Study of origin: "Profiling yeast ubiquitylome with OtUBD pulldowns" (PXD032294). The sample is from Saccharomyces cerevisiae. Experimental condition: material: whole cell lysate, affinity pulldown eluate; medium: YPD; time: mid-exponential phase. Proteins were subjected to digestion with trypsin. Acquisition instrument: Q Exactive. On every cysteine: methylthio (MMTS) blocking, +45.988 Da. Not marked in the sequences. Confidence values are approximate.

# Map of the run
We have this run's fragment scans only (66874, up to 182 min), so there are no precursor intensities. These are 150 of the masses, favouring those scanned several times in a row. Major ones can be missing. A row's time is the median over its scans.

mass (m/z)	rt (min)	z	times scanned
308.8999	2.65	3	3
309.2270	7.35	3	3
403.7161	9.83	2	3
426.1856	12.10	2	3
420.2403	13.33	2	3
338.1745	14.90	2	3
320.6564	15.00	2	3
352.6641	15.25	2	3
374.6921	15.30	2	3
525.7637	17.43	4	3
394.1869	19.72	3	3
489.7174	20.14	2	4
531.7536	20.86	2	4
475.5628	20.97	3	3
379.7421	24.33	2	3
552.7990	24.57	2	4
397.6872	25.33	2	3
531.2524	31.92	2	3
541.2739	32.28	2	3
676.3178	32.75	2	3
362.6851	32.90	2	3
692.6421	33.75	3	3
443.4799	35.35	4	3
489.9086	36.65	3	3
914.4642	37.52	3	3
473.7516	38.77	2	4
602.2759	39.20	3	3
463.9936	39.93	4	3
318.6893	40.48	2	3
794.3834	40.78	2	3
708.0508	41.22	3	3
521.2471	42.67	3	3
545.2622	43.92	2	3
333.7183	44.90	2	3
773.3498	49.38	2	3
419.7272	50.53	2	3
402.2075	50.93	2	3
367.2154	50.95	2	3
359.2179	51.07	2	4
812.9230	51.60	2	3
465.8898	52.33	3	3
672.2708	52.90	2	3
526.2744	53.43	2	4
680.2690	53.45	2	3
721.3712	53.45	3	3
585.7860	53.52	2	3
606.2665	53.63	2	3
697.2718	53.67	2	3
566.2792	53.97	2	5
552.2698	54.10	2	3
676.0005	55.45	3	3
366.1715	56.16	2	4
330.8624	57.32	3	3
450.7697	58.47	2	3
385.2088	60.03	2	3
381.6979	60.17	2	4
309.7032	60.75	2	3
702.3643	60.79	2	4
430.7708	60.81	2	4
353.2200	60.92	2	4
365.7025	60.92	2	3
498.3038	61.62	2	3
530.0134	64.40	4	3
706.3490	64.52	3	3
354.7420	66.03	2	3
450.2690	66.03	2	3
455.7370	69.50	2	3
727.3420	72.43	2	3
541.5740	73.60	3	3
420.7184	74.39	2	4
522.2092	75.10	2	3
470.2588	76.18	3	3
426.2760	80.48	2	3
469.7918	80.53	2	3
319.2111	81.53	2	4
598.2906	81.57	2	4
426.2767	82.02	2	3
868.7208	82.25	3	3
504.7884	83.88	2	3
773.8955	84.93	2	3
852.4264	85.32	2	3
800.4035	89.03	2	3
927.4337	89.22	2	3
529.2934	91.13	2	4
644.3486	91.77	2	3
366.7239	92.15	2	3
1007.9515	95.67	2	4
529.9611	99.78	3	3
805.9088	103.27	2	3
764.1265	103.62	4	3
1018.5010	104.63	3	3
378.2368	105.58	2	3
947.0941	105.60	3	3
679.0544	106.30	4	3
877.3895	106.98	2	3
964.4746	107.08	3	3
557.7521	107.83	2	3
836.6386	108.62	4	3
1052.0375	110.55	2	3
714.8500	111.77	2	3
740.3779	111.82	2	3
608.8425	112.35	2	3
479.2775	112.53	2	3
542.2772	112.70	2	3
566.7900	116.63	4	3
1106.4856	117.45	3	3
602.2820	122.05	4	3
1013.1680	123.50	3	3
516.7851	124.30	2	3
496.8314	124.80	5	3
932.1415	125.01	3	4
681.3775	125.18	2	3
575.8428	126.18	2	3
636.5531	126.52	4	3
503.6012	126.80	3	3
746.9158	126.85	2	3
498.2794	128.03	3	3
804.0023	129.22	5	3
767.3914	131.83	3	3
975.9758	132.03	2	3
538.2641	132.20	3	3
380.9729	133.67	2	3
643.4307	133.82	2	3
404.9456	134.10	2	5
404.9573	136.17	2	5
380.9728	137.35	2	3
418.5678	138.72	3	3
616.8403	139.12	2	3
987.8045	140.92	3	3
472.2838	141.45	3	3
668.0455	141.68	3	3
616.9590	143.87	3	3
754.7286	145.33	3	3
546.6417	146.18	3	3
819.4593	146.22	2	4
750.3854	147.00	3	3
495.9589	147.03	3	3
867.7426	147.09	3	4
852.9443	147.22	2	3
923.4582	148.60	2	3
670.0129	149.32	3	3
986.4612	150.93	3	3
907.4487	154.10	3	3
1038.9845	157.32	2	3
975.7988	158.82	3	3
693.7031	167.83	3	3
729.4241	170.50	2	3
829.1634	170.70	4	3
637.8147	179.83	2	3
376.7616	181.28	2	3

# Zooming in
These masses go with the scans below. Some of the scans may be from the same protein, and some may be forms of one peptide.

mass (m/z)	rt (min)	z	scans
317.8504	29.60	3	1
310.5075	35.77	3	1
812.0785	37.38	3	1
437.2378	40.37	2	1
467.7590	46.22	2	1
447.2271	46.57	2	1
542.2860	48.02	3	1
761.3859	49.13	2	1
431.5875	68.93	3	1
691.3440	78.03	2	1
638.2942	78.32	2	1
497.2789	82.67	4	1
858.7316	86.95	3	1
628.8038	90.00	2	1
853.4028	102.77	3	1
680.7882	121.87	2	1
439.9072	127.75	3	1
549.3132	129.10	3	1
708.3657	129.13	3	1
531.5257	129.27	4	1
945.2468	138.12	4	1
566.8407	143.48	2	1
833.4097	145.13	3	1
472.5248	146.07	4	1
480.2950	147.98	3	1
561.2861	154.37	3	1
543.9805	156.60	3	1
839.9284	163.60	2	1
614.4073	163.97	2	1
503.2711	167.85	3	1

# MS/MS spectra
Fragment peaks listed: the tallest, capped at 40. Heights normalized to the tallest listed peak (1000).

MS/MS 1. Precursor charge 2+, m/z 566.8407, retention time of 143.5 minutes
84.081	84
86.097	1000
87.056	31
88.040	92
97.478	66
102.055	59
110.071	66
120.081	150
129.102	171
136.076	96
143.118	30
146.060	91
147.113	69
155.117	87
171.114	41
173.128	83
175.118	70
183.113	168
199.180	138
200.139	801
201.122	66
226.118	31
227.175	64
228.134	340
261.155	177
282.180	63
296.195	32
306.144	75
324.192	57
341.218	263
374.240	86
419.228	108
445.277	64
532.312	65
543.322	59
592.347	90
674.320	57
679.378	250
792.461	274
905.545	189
Ranked matches:
  NLLLSFALNK	very strong
From: DNA repair/transcription protein MET18/MMS19 (MET18, P40469)
Interpreted peaks:
86.097,imm. L/I
200.139,a2
228.134,b2
792.461,y7
341.218,b3
679.378,y6
905.545,y8
261.155,y2
129.102,y1-H2O
183.113,LS-H2O internal
120.081,imm. F
199.180,LL-CO internal
419.228,LSFA internal
592.347,y5
374.240,y3
84.081,imm. K-NH3
173.128,LS-CO internal
306.144,SFA internal
147.113,y1
201.122,LS internal
445.277,y4
227.175,LL internal
324.192,b3-NH3
87.056,a1

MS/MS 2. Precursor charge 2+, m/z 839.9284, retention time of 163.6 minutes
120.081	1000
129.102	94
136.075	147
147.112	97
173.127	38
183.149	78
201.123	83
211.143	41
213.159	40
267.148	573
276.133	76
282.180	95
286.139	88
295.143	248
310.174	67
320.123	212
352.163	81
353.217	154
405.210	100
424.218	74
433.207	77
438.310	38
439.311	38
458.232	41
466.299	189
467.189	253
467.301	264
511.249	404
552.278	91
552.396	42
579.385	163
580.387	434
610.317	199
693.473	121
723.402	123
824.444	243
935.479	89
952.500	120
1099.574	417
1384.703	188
Ranked matches:
  FFGDIFQTLVSNYK	very strong
From: DNA repair/transcription protein MET18/MMS19 (MET18, P40469)
Interpreted peaks:
120.081,imm. F
267.148,a2
1099.574,y9
511.249,y4
467.189,b4
295.143,b2
824.444,y7
320.123,FGD internal
610.317,y5
1384.703,y12
136.075,imm. Y
723.402,y6
952.500,y8
147.112,y1
129.102,y1-H2O
935.479,y8-NH3
286.139,GDI internal
352.163,b3
433.207,FGDI internal
276.133,FQ internal
424.218,y3
310.174,y2
213.159,LV internal

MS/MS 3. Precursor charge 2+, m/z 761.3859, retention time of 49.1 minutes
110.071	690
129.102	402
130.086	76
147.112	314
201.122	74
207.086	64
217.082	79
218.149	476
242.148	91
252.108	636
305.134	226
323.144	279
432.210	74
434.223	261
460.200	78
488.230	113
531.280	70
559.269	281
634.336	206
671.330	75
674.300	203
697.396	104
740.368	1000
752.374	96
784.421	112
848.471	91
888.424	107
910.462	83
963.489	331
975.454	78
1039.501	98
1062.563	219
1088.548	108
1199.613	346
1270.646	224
Ranked matches:
  HNAHVDTISISEAK	very strong
From: 60S ribosomal export protein NMD3 (NMD3, P38861)
Interpreted peaks:
110.071,imm. H
252.108,b2
218.149,y2
129.102,y1-H2O
1199.613,y11
963.489,y9
147.112,y1
559.269,b5
323.144,b3
434.223,y4
305.134,b3-H2O
1270.646,y12
1062.563,y10
634.336,y6
674.300,b6
488.230,b9++
1088.548,b10
888.424,b8
752.374,parent-H2O++
848.471,y8
217.082,DT internal
975.454,b9
460.200,b4
130.086,y1-NH3
201.122,y2-NH3
432.210,a4

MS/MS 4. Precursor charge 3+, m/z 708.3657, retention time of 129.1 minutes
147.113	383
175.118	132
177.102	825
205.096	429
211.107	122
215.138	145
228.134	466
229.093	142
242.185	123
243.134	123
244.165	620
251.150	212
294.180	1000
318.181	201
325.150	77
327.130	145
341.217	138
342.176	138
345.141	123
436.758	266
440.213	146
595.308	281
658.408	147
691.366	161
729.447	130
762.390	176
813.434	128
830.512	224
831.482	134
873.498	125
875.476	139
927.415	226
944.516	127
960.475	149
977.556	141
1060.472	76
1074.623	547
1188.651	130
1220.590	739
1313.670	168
Ranked matches:
  GFLENTLKPYDLHSVDFK	strong
From: Protein SLM4 (SLM4, P38247)
Interpreted peaks:
294.180,y2
177.102,a2
1220.590,y10
205.096,b2
147.113,y1
595.308,y5
251.150,LH internal
318.181,b3
960.475,y8
327.130,ENT-H2O internal
215.138,TL internal
243.134,LE internal
242.185,LK internal
345.141,ENT internal
Apparently also in the isolation window: INNPFTASTLLPK (2+), giving b2 228.134, y2 244.165, b3 342.176, y6 658.408, y7 729.447, y11 1188.651

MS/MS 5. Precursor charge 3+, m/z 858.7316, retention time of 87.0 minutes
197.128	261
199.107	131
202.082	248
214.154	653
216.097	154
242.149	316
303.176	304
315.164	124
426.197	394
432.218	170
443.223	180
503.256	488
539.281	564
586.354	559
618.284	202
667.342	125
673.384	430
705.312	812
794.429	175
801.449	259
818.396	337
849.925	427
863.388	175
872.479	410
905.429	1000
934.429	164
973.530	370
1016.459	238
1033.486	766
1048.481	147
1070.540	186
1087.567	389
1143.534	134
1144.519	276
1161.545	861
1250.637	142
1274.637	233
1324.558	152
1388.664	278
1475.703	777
Ranked matches:
  TPTPTYMAANM[Oxidation]EYNTAQSPQTLK	very strong
From: Guanine nucleotide-binding protein subunit beta (STE4, P18851)
Interpreted peaks:
586.354,y5
673.384,y6
872.479,y8
1087.567,y10
973.530,y9
801.449,y7
1070.540,y10-NH3
863.388,b8
934.429,b9
1324.558,b12
1048.481,b10
1250.637,y11
199.107,b2
Apparently also in the isolation window: QISNLQQSISDAEQR (2+), giving b2 242.149, y2 303.176, y3 432.218, b4 443.223, y4 503.256, y5 618.284, y6 705.312, y7 818.396, y8 905.429, y9 1033.486, y10 1161.545, y12 1388.664, y13 1475.703

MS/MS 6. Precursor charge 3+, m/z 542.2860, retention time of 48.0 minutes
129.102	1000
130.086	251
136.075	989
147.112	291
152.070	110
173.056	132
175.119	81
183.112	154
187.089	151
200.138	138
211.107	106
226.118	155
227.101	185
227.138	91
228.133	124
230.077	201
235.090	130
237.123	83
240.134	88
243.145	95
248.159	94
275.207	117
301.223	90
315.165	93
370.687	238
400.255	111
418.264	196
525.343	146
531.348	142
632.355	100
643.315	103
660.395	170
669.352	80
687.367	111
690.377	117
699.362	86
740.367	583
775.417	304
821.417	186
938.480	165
Ranked matches: unidentified

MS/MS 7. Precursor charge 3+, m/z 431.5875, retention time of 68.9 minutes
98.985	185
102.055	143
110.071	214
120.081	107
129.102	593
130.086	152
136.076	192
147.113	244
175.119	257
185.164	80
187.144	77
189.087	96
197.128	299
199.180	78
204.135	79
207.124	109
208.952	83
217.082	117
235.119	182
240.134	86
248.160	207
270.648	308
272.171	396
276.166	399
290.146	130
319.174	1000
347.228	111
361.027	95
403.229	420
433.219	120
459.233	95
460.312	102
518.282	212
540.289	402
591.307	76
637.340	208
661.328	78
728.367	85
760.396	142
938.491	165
Ranked matches:
  ILKEDYAIVTK	very strong
From: Pre-mRNA-splicing ATP-dependent RNA helicase PRP28 (PRP28, P23394)
Interpreted peaks:
129.102,y1-H2O
147.113,y1
248.160,y2
136.076,imm. Y
130.086,y1-NH3
102.055,imm. E
347.228,y3
460.312,y4
199.180,a2

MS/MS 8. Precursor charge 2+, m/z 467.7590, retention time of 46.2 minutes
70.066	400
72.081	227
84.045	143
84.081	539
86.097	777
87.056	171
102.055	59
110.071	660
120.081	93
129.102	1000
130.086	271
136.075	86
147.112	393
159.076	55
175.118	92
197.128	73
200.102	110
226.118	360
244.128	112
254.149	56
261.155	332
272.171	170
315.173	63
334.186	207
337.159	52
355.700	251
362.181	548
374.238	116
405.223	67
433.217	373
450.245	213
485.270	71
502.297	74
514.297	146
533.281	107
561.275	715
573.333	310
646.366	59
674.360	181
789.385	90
Ranked matches:
  [Gln->pyro-Glu]-QLHAQINK	very strong
From: Guanine nucleotide-binding protein subunit beta (STE4, P18851)
Interpreted peaks:
129.102,y1-H2O
86.097,imm. L/I
561.275,b5
110.071,imm. H
362.181,b3
84.081,imm. K-NH3
147.112,y1
433.217,b4
261.155,y2
573.333,y5
130.086,y1-NH3
355.700,y6++
450.245,LHAQ internal
334.186,a3
674.360,b6
87.056,imm. N
84.045,a1
374.238,y3
244.128,y2-NH3
200.102,AQ internal
533.281,a5
502.297,y4
197.128,a2
485.270,y4-NH3
405.223,a4
646.366,a6
337.159,HAQ internal

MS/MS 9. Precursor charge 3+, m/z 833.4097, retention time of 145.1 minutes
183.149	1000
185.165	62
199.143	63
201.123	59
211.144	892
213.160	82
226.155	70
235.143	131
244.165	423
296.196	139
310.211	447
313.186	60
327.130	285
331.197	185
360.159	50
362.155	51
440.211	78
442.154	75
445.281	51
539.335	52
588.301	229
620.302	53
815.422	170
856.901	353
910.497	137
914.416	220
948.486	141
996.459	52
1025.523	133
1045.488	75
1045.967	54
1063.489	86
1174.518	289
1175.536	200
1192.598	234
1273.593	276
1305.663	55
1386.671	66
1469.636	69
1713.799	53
Ranked matches:
  VVPIVYDPNDIVCDHSEILSPK	strong
From: Calcium channel YVC1 (YVC1, Q12324)
Interpreted peaks:
310.211,VPI internal
244.165,y2
856.901,y15++
1174.518,y10
327.130,DPN internal
1273.593,y11
588.301,PIVYD internal
914.416,y16++
331.197,y3
296.196,b3
910.497,y8
1025.523,y9
440.211,PNDI internal
1045.488,y18++
442.154,DPND internal
226.155,y2-H2O
1386.671,y12
199.143,b2
313.186,y3-H2O
362.155,IVC internal

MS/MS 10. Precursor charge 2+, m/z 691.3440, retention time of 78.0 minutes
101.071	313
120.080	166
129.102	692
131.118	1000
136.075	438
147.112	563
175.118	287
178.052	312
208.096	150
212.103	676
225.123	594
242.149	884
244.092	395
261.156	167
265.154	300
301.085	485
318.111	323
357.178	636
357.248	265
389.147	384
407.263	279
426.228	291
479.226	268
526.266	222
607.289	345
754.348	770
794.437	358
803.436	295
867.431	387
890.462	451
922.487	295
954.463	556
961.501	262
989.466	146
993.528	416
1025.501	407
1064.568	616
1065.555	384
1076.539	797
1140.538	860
Ranked matches:
  IQDASLFQM[Oxidation]ANK	very strong
From: Guanine nucleotide-binding protein subunit beta (STE4, P18851)
Interpreted peaks:
242.149,b2
1140.538,y10
1076.539,y10-CH4SO
754.348,y6
129.102,y1-H2O
357.178,b3
225.123,b2-NH3
147.112,y1
954.463,y8
1025.501,y9
867.431,y7
607.289,y5
101.071,imm. Q
803.436,y7-CH4SO
479.226,y4
261.156,y2
120.080,imm. F

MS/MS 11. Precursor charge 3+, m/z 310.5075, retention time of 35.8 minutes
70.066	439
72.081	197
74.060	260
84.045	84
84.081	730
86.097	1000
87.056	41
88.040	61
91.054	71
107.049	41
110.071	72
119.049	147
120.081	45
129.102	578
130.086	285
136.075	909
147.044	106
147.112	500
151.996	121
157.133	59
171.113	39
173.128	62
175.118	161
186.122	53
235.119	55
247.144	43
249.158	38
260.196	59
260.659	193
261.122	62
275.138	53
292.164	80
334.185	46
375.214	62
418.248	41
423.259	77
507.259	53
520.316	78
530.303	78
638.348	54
Ranked matches:
  YKTNLYK	strong
From: Proteasome subunit beta type-3 (PUP3, P25451)
Interpreted peaks:
86.097,imm. L/I
136.075,imm. Y
84.081,imm. K-NH3
129.102,y1-H2O
147.112,y1
130.086,y1-NH3
74.060,y1++
292.164,b2
423.259,y3
375.214,y6-NH3++
638.348,y5
507.259,b4
275.138,b2-NH3
87.056,imm. N

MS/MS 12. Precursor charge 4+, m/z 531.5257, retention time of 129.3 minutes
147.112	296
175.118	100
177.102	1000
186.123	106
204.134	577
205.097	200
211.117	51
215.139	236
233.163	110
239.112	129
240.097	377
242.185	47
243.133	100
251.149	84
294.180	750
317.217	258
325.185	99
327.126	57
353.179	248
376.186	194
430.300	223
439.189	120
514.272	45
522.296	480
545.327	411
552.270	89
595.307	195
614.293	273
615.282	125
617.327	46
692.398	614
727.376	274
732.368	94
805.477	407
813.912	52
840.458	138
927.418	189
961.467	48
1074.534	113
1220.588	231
Same neutral mass as scan 4, at another charge and at about the same time. The peaks in common include scan 4's b2, y1, y2, y5 and y10.
Ranked matches:
  GFLENTLKPYDLHSVDFK	strong
From: Protein SLM4 (SLM4, P38247)
Interpreted peaks:
177.102,a2
294.180,y2
147.112,y1
1220.588,y10
205.097,b2
595.307,y5
439.189,HSVD internal
732.368,y6

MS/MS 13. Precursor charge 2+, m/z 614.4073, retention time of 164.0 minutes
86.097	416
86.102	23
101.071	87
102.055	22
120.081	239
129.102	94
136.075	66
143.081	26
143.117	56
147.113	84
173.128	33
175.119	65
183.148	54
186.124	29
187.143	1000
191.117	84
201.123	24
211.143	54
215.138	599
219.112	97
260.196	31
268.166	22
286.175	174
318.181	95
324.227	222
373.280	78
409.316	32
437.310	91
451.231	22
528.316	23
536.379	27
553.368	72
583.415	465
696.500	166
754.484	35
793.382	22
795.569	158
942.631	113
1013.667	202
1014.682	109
Ranked matches:
  TLAFVIPILIK	very strong
From: Pre-mRNA-splicing ATP-dependent RNA helicase PRP28 (PRP28, P23394)
Interpreted peaks:
187.143,a2
215.138,b2
583.415,y5
86.097,imm. L/I
120.081,imm. F
324.227,IPI internal
1013.667,y9
286.175,b3
696.500,y6
795.569,y7
942.631,y8
219.112,AF internal
318.181,AFV internal
129.102,y1-H2O
437.310,IPIL internal
191.117,AF-CO internal
147.113,y1
373.280,y3
183.148,IP-CO internal
211.143,IP internal
260.196,y2
268.166,b3-H2O

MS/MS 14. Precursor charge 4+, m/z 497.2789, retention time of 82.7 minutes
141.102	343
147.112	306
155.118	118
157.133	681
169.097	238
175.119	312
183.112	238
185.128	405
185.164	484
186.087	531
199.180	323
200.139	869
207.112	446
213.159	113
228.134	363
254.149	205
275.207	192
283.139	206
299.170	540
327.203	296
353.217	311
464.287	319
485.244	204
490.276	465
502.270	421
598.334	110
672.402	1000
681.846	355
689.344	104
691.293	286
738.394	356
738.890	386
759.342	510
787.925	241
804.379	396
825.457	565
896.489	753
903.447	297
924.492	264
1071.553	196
Ranked matches:
  LANLVIGPHFHDPSNVKK	very strong
From: tRNA acetyltransferase TAN1 (TAN1, P53072)
Interpreted peaks:
672.402,y6
157.133,a2
299.170,b3
185.128,b2
738.890,y13++ 13C
738.394,y13++
681.846,y12++
147.112,y1
327.203,NLV internal
924.492,y8
787.925,y14++
1071.553,y9
275.207,y2

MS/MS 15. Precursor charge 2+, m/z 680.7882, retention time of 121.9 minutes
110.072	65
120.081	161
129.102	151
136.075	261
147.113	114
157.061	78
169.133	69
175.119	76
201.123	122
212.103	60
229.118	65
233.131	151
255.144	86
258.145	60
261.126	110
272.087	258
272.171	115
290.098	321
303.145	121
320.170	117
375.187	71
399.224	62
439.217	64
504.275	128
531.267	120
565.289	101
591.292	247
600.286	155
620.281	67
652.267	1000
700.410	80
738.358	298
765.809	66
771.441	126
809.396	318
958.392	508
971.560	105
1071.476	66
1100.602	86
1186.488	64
Ranked matches:
  SSDLCAFSTMPR	very strong
From: Protein transport protein SEC24 (SEC24, P40482) (or a close relative)
Interpreted peaks:
958.392,y8
290.098,b3
809.396,y7
738.358,y6
272.087,b3-H2O
591.292,y5
120.081,imm. F
201.123,DL-CO internal
272.171,y2
255.144,y2-NH3
157.061,b2-H2O
175.119,y1
1071.476,y9
229.118,DL internal

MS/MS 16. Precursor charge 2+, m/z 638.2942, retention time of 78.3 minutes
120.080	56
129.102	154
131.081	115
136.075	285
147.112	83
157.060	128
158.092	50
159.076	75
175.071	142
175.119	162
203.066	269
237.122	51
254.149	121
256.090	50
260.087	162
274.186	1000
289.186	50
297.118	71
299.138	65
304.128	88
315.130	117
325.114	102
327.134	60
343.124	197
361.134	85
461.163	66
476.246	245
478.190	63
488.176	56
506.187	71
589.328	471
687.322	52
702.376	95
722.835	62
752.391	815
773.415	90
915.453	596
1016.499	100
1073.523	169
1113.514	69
Ranked matches:
  SDGTYYLSDVR	very strong
From: High-affinity glucose transporter HXT2 (HXT2, P23585)
Interpreted peaks:
274.186,y2
752.391,y6
915.453,y7
589.328,y5
136.075,imm. Y
203.066,b2
476.246,y4
343.124,b4-H2O
1073.523,y9
260.087,b3
175.119,y1
175.071,a2
131.081,GT-CO internal
1016.499,y8
361.134,b4
159.076,GT internal
506.187,b5-H2O
299.138,YY-CO internal
327.134,YY internal
158.092,y1-NH3

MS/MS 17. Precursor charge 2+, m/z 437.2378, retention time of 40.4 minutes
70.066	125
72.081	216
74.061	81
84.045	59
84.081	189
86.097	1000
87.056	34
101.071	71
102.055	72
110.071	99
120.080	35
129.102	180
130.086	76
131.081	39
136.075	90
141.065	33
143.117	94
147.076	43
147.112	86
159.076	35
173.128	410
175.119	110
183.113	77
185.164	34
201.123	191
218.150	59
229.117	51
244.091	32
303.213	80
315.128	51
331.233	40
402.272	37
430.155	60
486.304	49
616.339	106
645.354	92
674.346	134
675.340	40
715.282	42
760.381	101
Ranked matches:
  LDDQALAK	very strong
From: DNA repair/transcription protein MET18/MMS19 (MET18, P40469)
Interpreted peaks:
86.097,imm. L/I
201.123,a2
84.081,imm. K-NH3
129.102,y1-H2O
760.381,y7
645.354,y6
147.112,y1
130.086,y1-NH3
101.071,imm. Q
430.155,DDQA internal
84.045,imm. Q-NH3
218.150,y2
229.117,b2
315.128,DQA internal
331.233,y3
402.272,y4

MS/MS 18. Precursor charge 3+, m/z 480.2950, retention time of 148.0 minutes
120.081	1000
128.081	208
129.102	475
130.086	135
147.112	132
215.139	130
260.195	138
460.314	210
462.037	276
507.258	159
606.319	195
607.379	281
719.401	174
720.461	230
Ranked matches:
  KYQSVIIFSLLK	very strong
From: Calcium channel YVC1 (YVC1, Q12324)
Interpreted peaks:
120.081,imm. F
129.102,y1-H2O
607.379,y5
720.461,y6
460.314,y4
606.319,b5
719.401,b6
507.258,b4
260.195,y2
130.086,y1-NH3
147.112,y1

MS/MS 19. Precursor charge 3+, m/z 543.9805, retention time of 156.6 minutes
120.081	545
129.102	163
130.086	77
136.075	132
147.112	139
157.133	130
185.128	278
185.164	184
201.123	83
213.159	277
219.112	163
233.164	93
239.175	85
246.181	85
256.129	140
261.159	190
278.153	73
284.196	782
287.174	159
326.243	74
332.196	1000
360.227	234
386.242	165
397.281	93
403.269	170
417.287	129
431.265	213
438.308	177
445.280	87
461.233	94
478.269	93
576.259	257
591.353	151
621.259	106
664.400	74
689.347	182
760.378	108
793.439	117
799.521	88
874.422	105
Ranked matches:
  KPIVPEEFVLSIMK	very strong
From: tRNA acetyltransferase TAN1 (TAN1, P53072)
Interpreted peaks:
120.081,imm. F
360.227,FVL internal
438.308,b4
129.102,y1-H2O
287.174,y5-H2O++
591.353,y5
147.112,y1
793.439,b7
478.269,y4
130.086,y1-NH3
664.400,b6
278.153,y2

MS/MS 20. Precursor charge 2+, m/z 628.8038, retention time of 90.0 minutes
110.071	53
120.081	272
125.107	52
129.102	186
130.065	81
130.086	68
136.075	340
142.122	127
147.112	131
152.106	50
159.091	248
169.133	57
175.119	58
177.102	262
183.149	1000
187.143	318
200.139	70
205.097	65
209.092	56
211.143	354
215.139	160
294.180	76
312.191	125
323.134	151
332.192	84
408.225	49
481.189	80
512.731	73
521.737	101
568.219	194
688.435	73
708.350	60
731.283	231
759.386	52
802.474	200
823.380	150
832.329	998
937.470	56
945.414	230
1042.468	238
Ranked matches:
  LTPITYSCNAK	very strong
From: tRNA acetyltransferase TAN1 (TAN1, P53072)
Interpreted peaks:
183.149,PI-CO internal
832.329,y7
211.143,PI internal
136.075,imm. Y
187.143,a2
1042.468,y9
731.283,y6
945.414,y8
568.219,y5
129.102,y1-H2O
215.139,b2
147.112,y1
312.191,b3
521.737,y9++
332.192,y3
481.189,y4
294.180,b3-H2O
512.731,y9-H2O++
200.139,y2-H2O
130.086,y1-NH3

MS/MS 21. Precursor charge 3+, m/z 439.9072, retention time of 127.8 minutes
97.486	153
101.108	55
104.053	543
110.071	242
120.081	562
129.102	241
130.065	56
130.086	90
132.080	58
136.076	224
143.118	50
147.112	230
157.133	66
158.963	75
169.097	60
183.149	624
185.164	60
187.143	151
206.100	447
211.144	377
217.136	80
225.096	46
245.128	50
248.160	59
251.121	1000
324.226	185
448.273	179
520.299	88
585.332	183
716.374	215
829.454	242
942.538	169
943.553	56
Ranked matches:
  MFPLLMHSLTK	very strong
From: Protein transport protein SEC24 (SEC24, P40482)
Interpreted peaks:
251.121,a2
183.149,PL-CO internal
120.081,imm. F
104.053,imm. M
211.144,PL internal
829.454,y7
110.071,imm. H
129.102,y1-H2O
147.112,y1
716.374,y6
324.226,PLL internal
585.332,y5
448.273,y4
942.538,y8
130.086,y1-NH3
520.299,y9++
248.160,y2
101.108,imm. K
245.128,FP internal
225.096,HS internal

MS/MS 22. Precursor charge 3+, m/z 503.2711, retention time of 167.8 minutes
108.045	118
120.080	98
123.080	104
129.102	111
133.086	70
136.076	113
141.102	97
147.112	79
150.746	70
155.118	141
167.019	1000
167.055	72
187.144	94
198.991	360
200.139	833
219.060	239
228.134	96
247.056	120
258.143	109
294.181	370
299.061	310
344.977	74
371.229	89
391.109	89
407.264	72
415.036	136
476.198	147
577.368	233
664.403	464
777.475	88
Ranked matches:
  NIPCSGLLSGLIFK	very strong
From: Long-chain-fatty-acid--CoA ligase 4 (FAA4, P47912)
Interpreted peaks:
200.139,a2
664.403,y6
294.181,y2
577.368,y5
129.102,y1-H2O
258.143,SGL internal
120.080,imm. F
228.134,b2
391.109,PCSG internal
371.229,SGLL internal
777.475,y7
147.112,y1
407.264,y3

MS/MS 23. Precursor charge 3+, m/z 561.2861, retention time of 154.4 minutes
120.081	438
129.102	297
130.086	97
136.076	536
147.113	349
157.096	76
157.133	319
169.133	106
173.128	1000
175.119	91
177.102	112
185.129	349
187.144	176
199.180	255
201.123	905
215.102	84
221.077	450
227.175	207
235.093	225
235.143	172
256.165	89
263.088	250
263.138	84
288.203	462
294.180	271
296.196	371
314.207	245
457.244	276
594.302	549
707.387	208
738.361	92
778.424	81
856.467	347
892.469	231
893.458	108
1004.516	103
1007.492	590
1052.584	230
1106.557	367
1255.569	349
Ranked matches:
  ISILCVDNAIHYFK	very strong
From: Protein transport protein SEC24 (SEC24, P40482)
Interpreted peaks:
173.128,a2
201.123,b2
1007.492,y8
594.302,y4
136.076,imm. Y
120.081,imm. F
296.196,b3-H2O
1106.557,y9
185.129,AI internal
147.113,y1
1255.569,y10
157.133,AI-CO internal
129.102,y1-H2O
457.244,y3
294.180,y2
199.180,IL-CO internal
263.088,LC internal
314.207,b3
892.469,y7
235.093,LC-CO internal
707.387,y5
227.175,IL internal
130.086,y1-NH3
215.102,VD internal
778.424,y6

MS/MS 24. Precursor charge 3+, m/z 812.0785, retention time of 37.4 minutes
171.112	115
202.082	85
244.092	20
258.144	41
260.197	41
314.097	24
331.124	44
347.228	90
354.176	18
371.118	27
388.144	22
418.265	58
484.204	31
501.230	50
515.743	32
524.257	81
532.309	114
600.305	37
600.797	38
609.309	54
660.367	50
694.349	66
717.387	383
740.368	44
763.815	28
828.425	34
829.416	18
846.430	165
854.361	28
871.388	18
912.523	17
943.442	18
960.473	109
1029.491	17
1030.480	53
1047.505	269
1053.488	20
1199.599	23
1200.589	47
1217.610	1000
Ranked matches: not identified

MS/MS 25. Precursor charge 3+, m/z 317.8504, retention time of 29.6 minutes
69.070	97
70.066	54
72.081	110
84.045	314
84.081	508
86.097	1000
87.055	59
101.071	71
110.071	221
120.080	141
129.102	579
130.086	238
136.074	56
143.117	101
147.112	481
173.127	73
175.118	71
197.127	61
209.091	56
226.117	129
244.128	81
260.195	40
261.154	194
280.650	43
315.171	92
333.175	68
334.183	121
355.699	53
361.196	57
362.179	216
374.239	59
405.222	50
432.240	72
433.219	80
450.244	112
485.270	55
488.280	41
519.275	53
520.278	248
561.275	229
Against scan 8, this peptide measures about 17.03 Da heavier. Recurring here: scan 8's y1, y2, y3 and y6++. Moved by the same mass: scan 8's b4 to 450.244.
Ranked matches:
  QLHAQINK	very strong
From: Guanine nucleotide-binding protein subunit beta (STE4, P18851)
Interpreted peaks:
86.097,imm. L/I
129.102,y1-H2O
84.081,imm. K-NH3
147.112,y1
84.045,imm. Q-NH3
130.086,y1-NH3
561.275,b5-NH3
110.071,imm. H
362.179,b3-NH3
261.154,y2
450.244,b4
244.128,y2-NH3
433.219,b4-NH3
101.071,a1
374.239,y3
87.055,imm. N
361.196,b3-H2O
485.270,y4-NH3
355.699,y6++
280.650,b5-H2O++

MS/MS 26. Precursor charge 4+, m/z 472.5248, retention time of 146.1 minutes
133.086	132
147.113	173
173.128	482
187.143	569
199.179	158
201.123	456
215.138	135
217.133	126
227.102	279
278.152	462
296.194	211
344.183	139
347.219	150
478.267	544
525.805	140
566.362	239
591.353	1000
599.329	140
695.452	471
Compared with scan 19, this peptide measures about 257.15 Da heavier. The peaks in common include scan 19's y1, y2, y4 and y5. Shifted by that mass: that scan's b4 to 695.452 (b6 here).
Ranked matches:
  TRKPIVPEEFVLSIMK	strong
From: tRNA acetyltransferase TAN1 (TAN1, P53072)
Interpreted peaks:
591.353,y5
478.267,y4
173.128,LS-CO internal
695.452,b6
278.152,y2
201.123,LS internal
227.102,PE internal
147.113,y1
599.329,b10++
525.805,b9++

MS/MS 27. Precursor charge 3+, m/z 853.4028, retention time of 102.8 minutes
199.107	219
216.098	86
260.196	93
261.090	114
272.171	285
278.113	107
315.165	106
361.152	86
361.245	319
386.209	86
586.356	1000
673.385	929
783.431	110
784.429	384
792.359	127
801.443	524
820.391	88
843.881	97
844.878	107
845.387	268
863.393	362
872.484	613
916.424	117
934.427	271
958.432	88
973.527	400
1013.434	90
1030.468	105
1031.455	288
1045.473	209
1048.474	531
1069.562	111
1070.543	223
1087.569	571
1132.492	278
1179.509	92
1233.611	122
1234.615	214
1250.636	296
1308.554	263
Compared with scan 5, the neutral mass is about 15.99 Da lighter. Shared peaks include scan 5's b10, y5, y6, y7, y8, y9, y10 and y11. Shifted by that mass: scan 5's b12 to 1308.554.
Ranked matches:
  TPTPTYMAANMEYNTAQSPQTLK	very strong
From: Guanine nucleotide-binding protein subunit beta (STE4, P18851)
Interpreted peaks:
586.356,y5
673.385,y6
872.484,y8
1087.569,y10
1048.474,b10
801.443,y7
973.527,y9
863.393,b8
361.245,y3
1250.636,y11
1031.455,b10-NH3
934.427,b9
845.387,b8-H2O
1308.554,b12
1070.543,y10-NH3
199.107,b2
792.359,b7
1233.611,y11-NH3
916.424,b9-H2O
261.090,ME internal
1069.562,y10-H2O
783.431,y7-H2O
278.113,YN internal
1030.468,b10-H2O
260.196,y2
1179.509,b11
216.098,NT internal

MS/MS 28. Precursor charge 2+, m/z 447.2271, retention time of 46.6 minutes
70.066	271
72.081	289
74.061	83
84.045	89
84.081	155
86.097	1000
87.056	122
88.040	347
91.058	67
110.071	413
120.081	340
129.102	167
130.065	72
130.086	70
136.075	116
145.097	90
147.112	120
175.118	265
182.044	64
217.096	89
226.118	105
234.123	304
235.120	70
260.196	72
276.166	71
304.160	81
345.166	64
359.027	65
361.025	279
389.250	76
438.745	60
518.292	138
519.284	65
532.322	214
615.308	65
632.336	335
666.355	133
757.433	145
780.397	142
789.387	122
Ranked matches:
  NFNTIER	very strong
From: tRNA acetyltransferase TAN1 (TAN1, P53072)
Interpreted peaks:
86.097,imm. L/I
120.081,imm. F
632.336,y5
234.123,a2
175.118,y1
518.292,y4
87.056,a1
84.045,imm. E-H2O
74.061,imm. T
304.160,y2
615.308,y5-NH3

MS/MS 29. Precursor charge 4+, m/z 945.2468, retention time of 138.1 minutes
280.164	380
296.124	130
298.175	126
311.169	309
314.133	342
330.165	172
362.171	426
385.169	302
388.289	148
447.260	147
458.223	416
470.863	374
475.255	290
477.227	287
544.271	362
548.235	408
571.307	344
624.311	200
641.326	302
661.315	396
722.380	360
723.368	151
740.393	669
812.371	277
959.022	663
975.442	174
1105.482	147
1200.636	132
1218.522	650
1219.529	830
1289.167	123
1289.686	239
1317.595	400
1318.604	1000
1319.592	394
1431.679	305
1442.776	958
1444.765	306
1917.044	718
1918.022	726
Ranked matches:
  VTQTNPVPVTYPTDAYIPTYLPDDKVSNLADLKK selected as M+1	weak
From: Chromatin structure-remodeling complex protein RSC6 (RSC6, P25632), if the peptide is right
Interpreted peaks:
1442.776,y13
1917.044,y17
740.393,b7
959.022,y17++
362.171,TYP internal
458.223,DDKV internal
548.235,PTDAY internal
661.315,PTDAYI internal
280.164,PVT-H2O internal
544.271,b5
722.380,b7-H2O
314.133,PTD internal
311.169,b3-H2O
641.326,b6
385.169,PTDA internal
475.255,YIPT internal
624.311,b6-NH3
723.368,b7-NH3
388.289,y3
1200.636,b11
296.124,PTD-H2O internal
298.175,PVT internal
1289.167,y23++

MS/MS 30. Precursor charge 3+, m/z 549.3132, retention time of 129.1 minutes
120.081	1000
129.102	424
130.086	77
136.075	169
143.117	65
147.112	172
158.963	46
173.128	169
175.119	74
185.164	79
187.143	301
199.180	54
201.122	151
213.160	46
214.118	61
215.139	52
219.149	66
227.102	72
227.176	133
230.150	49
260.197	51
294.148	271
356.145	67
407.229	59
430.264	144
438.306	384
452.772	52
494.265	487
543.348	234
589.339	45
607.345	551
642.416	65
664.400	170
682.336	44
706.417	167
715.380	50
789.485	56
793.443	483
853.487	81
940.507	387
Compared with scan 19, this peptide measures about 16.00 Da heavier. The peaks in common include scan 19's b4, b6, b7 and y1. Shifted by that mass: that scan's y2 to 294.148, y4 to 494.265, y5 to 607.345.
Ranked matches:
  KPIVPEEFVLSIM[Oxidation]K	very strong
From: tRNA acetyltransferase TAN1 (TAN1, P53072)
Interpreted peaks:
120.081,imm. F
607.345,y5
494.265,y4
793.443,b7
129.102,y1-H2O
940.507,b8
438.306,b4
294.148,y2
543.348,y5-CH4SO
147.112,y1
664.400,b6
173.128,LS-CO internal
706.417,y6
201.122,LS internal
430.264,y4-CH4SO
853.487,y7
185.164,IV-CO internal
130.086,y1-NH3
227.102,PE internal
356.145,PEE internal
642.416,y6-CH4SO
407.229,y3
789.485,y7-CH4SO
230.150,y2-CH4SO
213.160,IV internal
589.339,y5-H2O

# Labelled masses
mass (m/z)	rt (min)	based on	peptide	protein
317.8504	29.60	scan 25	QLHAQINK	STE4
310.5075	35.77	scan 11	YKTNLYK	PUP3
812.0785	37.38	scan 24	unknown	-
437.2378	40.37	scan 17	LDDQALAK	MET18
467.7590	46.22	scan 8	[Gln->pyro-Glu]-QLHAQINK	STE4
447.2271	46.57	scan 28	NFNTIER	TAN1
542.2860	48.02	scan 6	unknown	-
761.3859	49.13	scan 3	HNAHVDTISISEAK	NMD3
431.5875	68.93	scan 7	ILKEDYAIVTK	PRP28
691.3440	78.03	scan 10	IQDASLFQM[Oxidation]ANK	STE4
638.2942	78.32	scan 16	SDGTYYLSDVR	HXT2
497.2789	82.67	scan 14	LANLVIGPHFHDPSNVKK	TAN1
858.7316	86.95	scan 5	TPTPTYMAANM[Oxidation]EYNTAQSPQTLK	STE4
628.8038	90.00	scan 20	LTPITYSCNAK	TAN1
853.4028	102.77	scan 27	TPTPTYMAANMEYNTAQSPQTLK	STE4
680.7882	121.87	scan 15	SSDLCAFSTMPR	SEC24 (or a close relative)
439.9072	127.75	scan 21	MFPLLMHSLTK	SEC24
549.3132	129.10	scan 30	KPIVPEEFVLSIM[Oxidation]K	TAN1
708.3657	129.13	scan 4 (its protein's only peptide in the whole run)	GFLENTLKPYDLHSVDFK	SLM4 (rests on one peptide)
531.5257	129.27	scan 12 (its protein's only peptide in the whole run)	GFLENTLKPYDLHSVDFK	SLM4 (rests on one peptide)
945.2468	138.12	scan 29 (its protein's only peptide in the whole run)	VTQTNPVPVTYPTDAYIPTYLPDDKVSNLADLKK selected as M+1 (uncertain)	RSC6, if the peptide is right (rests on one peptide)
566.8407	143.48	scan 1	NLLLSFALNK	MET18
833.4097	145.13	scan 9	VVPIVYDPNDIVCDHSEILSPK	YVC1
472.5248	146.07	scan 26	TRKPIVPEEFVLSIMK	TAN1
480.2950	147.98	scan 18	KYQSVIIFSLLK	YVC1
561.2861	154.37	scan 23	ISILCVDNAIHYFK	SEC24
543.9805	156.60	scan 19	KPIVPEEFVLSIMK	TAN1
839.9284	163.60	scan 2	FFGDIFQTLVSNYK	MET18
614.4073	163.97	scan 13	TLAFVIPILIK	PRP28
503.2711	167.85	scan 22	NIPCSGLLSGLIFK	FAA4

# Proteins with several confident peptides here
- Scans 1, 2 and 17: 3 peptides of DNA repair/transcription protein MET18/MMS19 (MET18, P40469). These scans cover residues 96-103, 191-200 and 864-877 of its 1032 residues.
- Scans 5, 8, 10, 25 and 27: 3 peptides of Guanine nucleotide-binding protein subunit beta (STE4, P18851). These scans cover residues 48-55, 60-71 and 318-340 of its 423 residues.
- Scans 7 and 13: 2 peptides of Pre-mRNA-splicing ATP-dependent RNA helicase PRP28 (PRP28, P23394). These scans cover residues 153-163 and 228-238 of its 588 residues.
- Scans 9 and 18: 2 peptides of Calcium channel YVC1 (YVC1, Q12324). These scans cover residues 49-70 and 91-102 of its 675 residues.
- Scans 14, 19, 20, 26, 28 and 30: 5 peptides of tRNA acetyltransferase TAN1 (TAN1, P53072). These scans cover residues 128-143, 161-171, 178-195 and 207-213 of its 289 residues.
- Scans 15, 21 and 23: 3 peptides of Protein transport protein SEC24 (SEC24, P40482). These scans cover residues 345-358, 579-590 and 709-719 of its 926 residues. 1 of the peptides could also come from a close relative.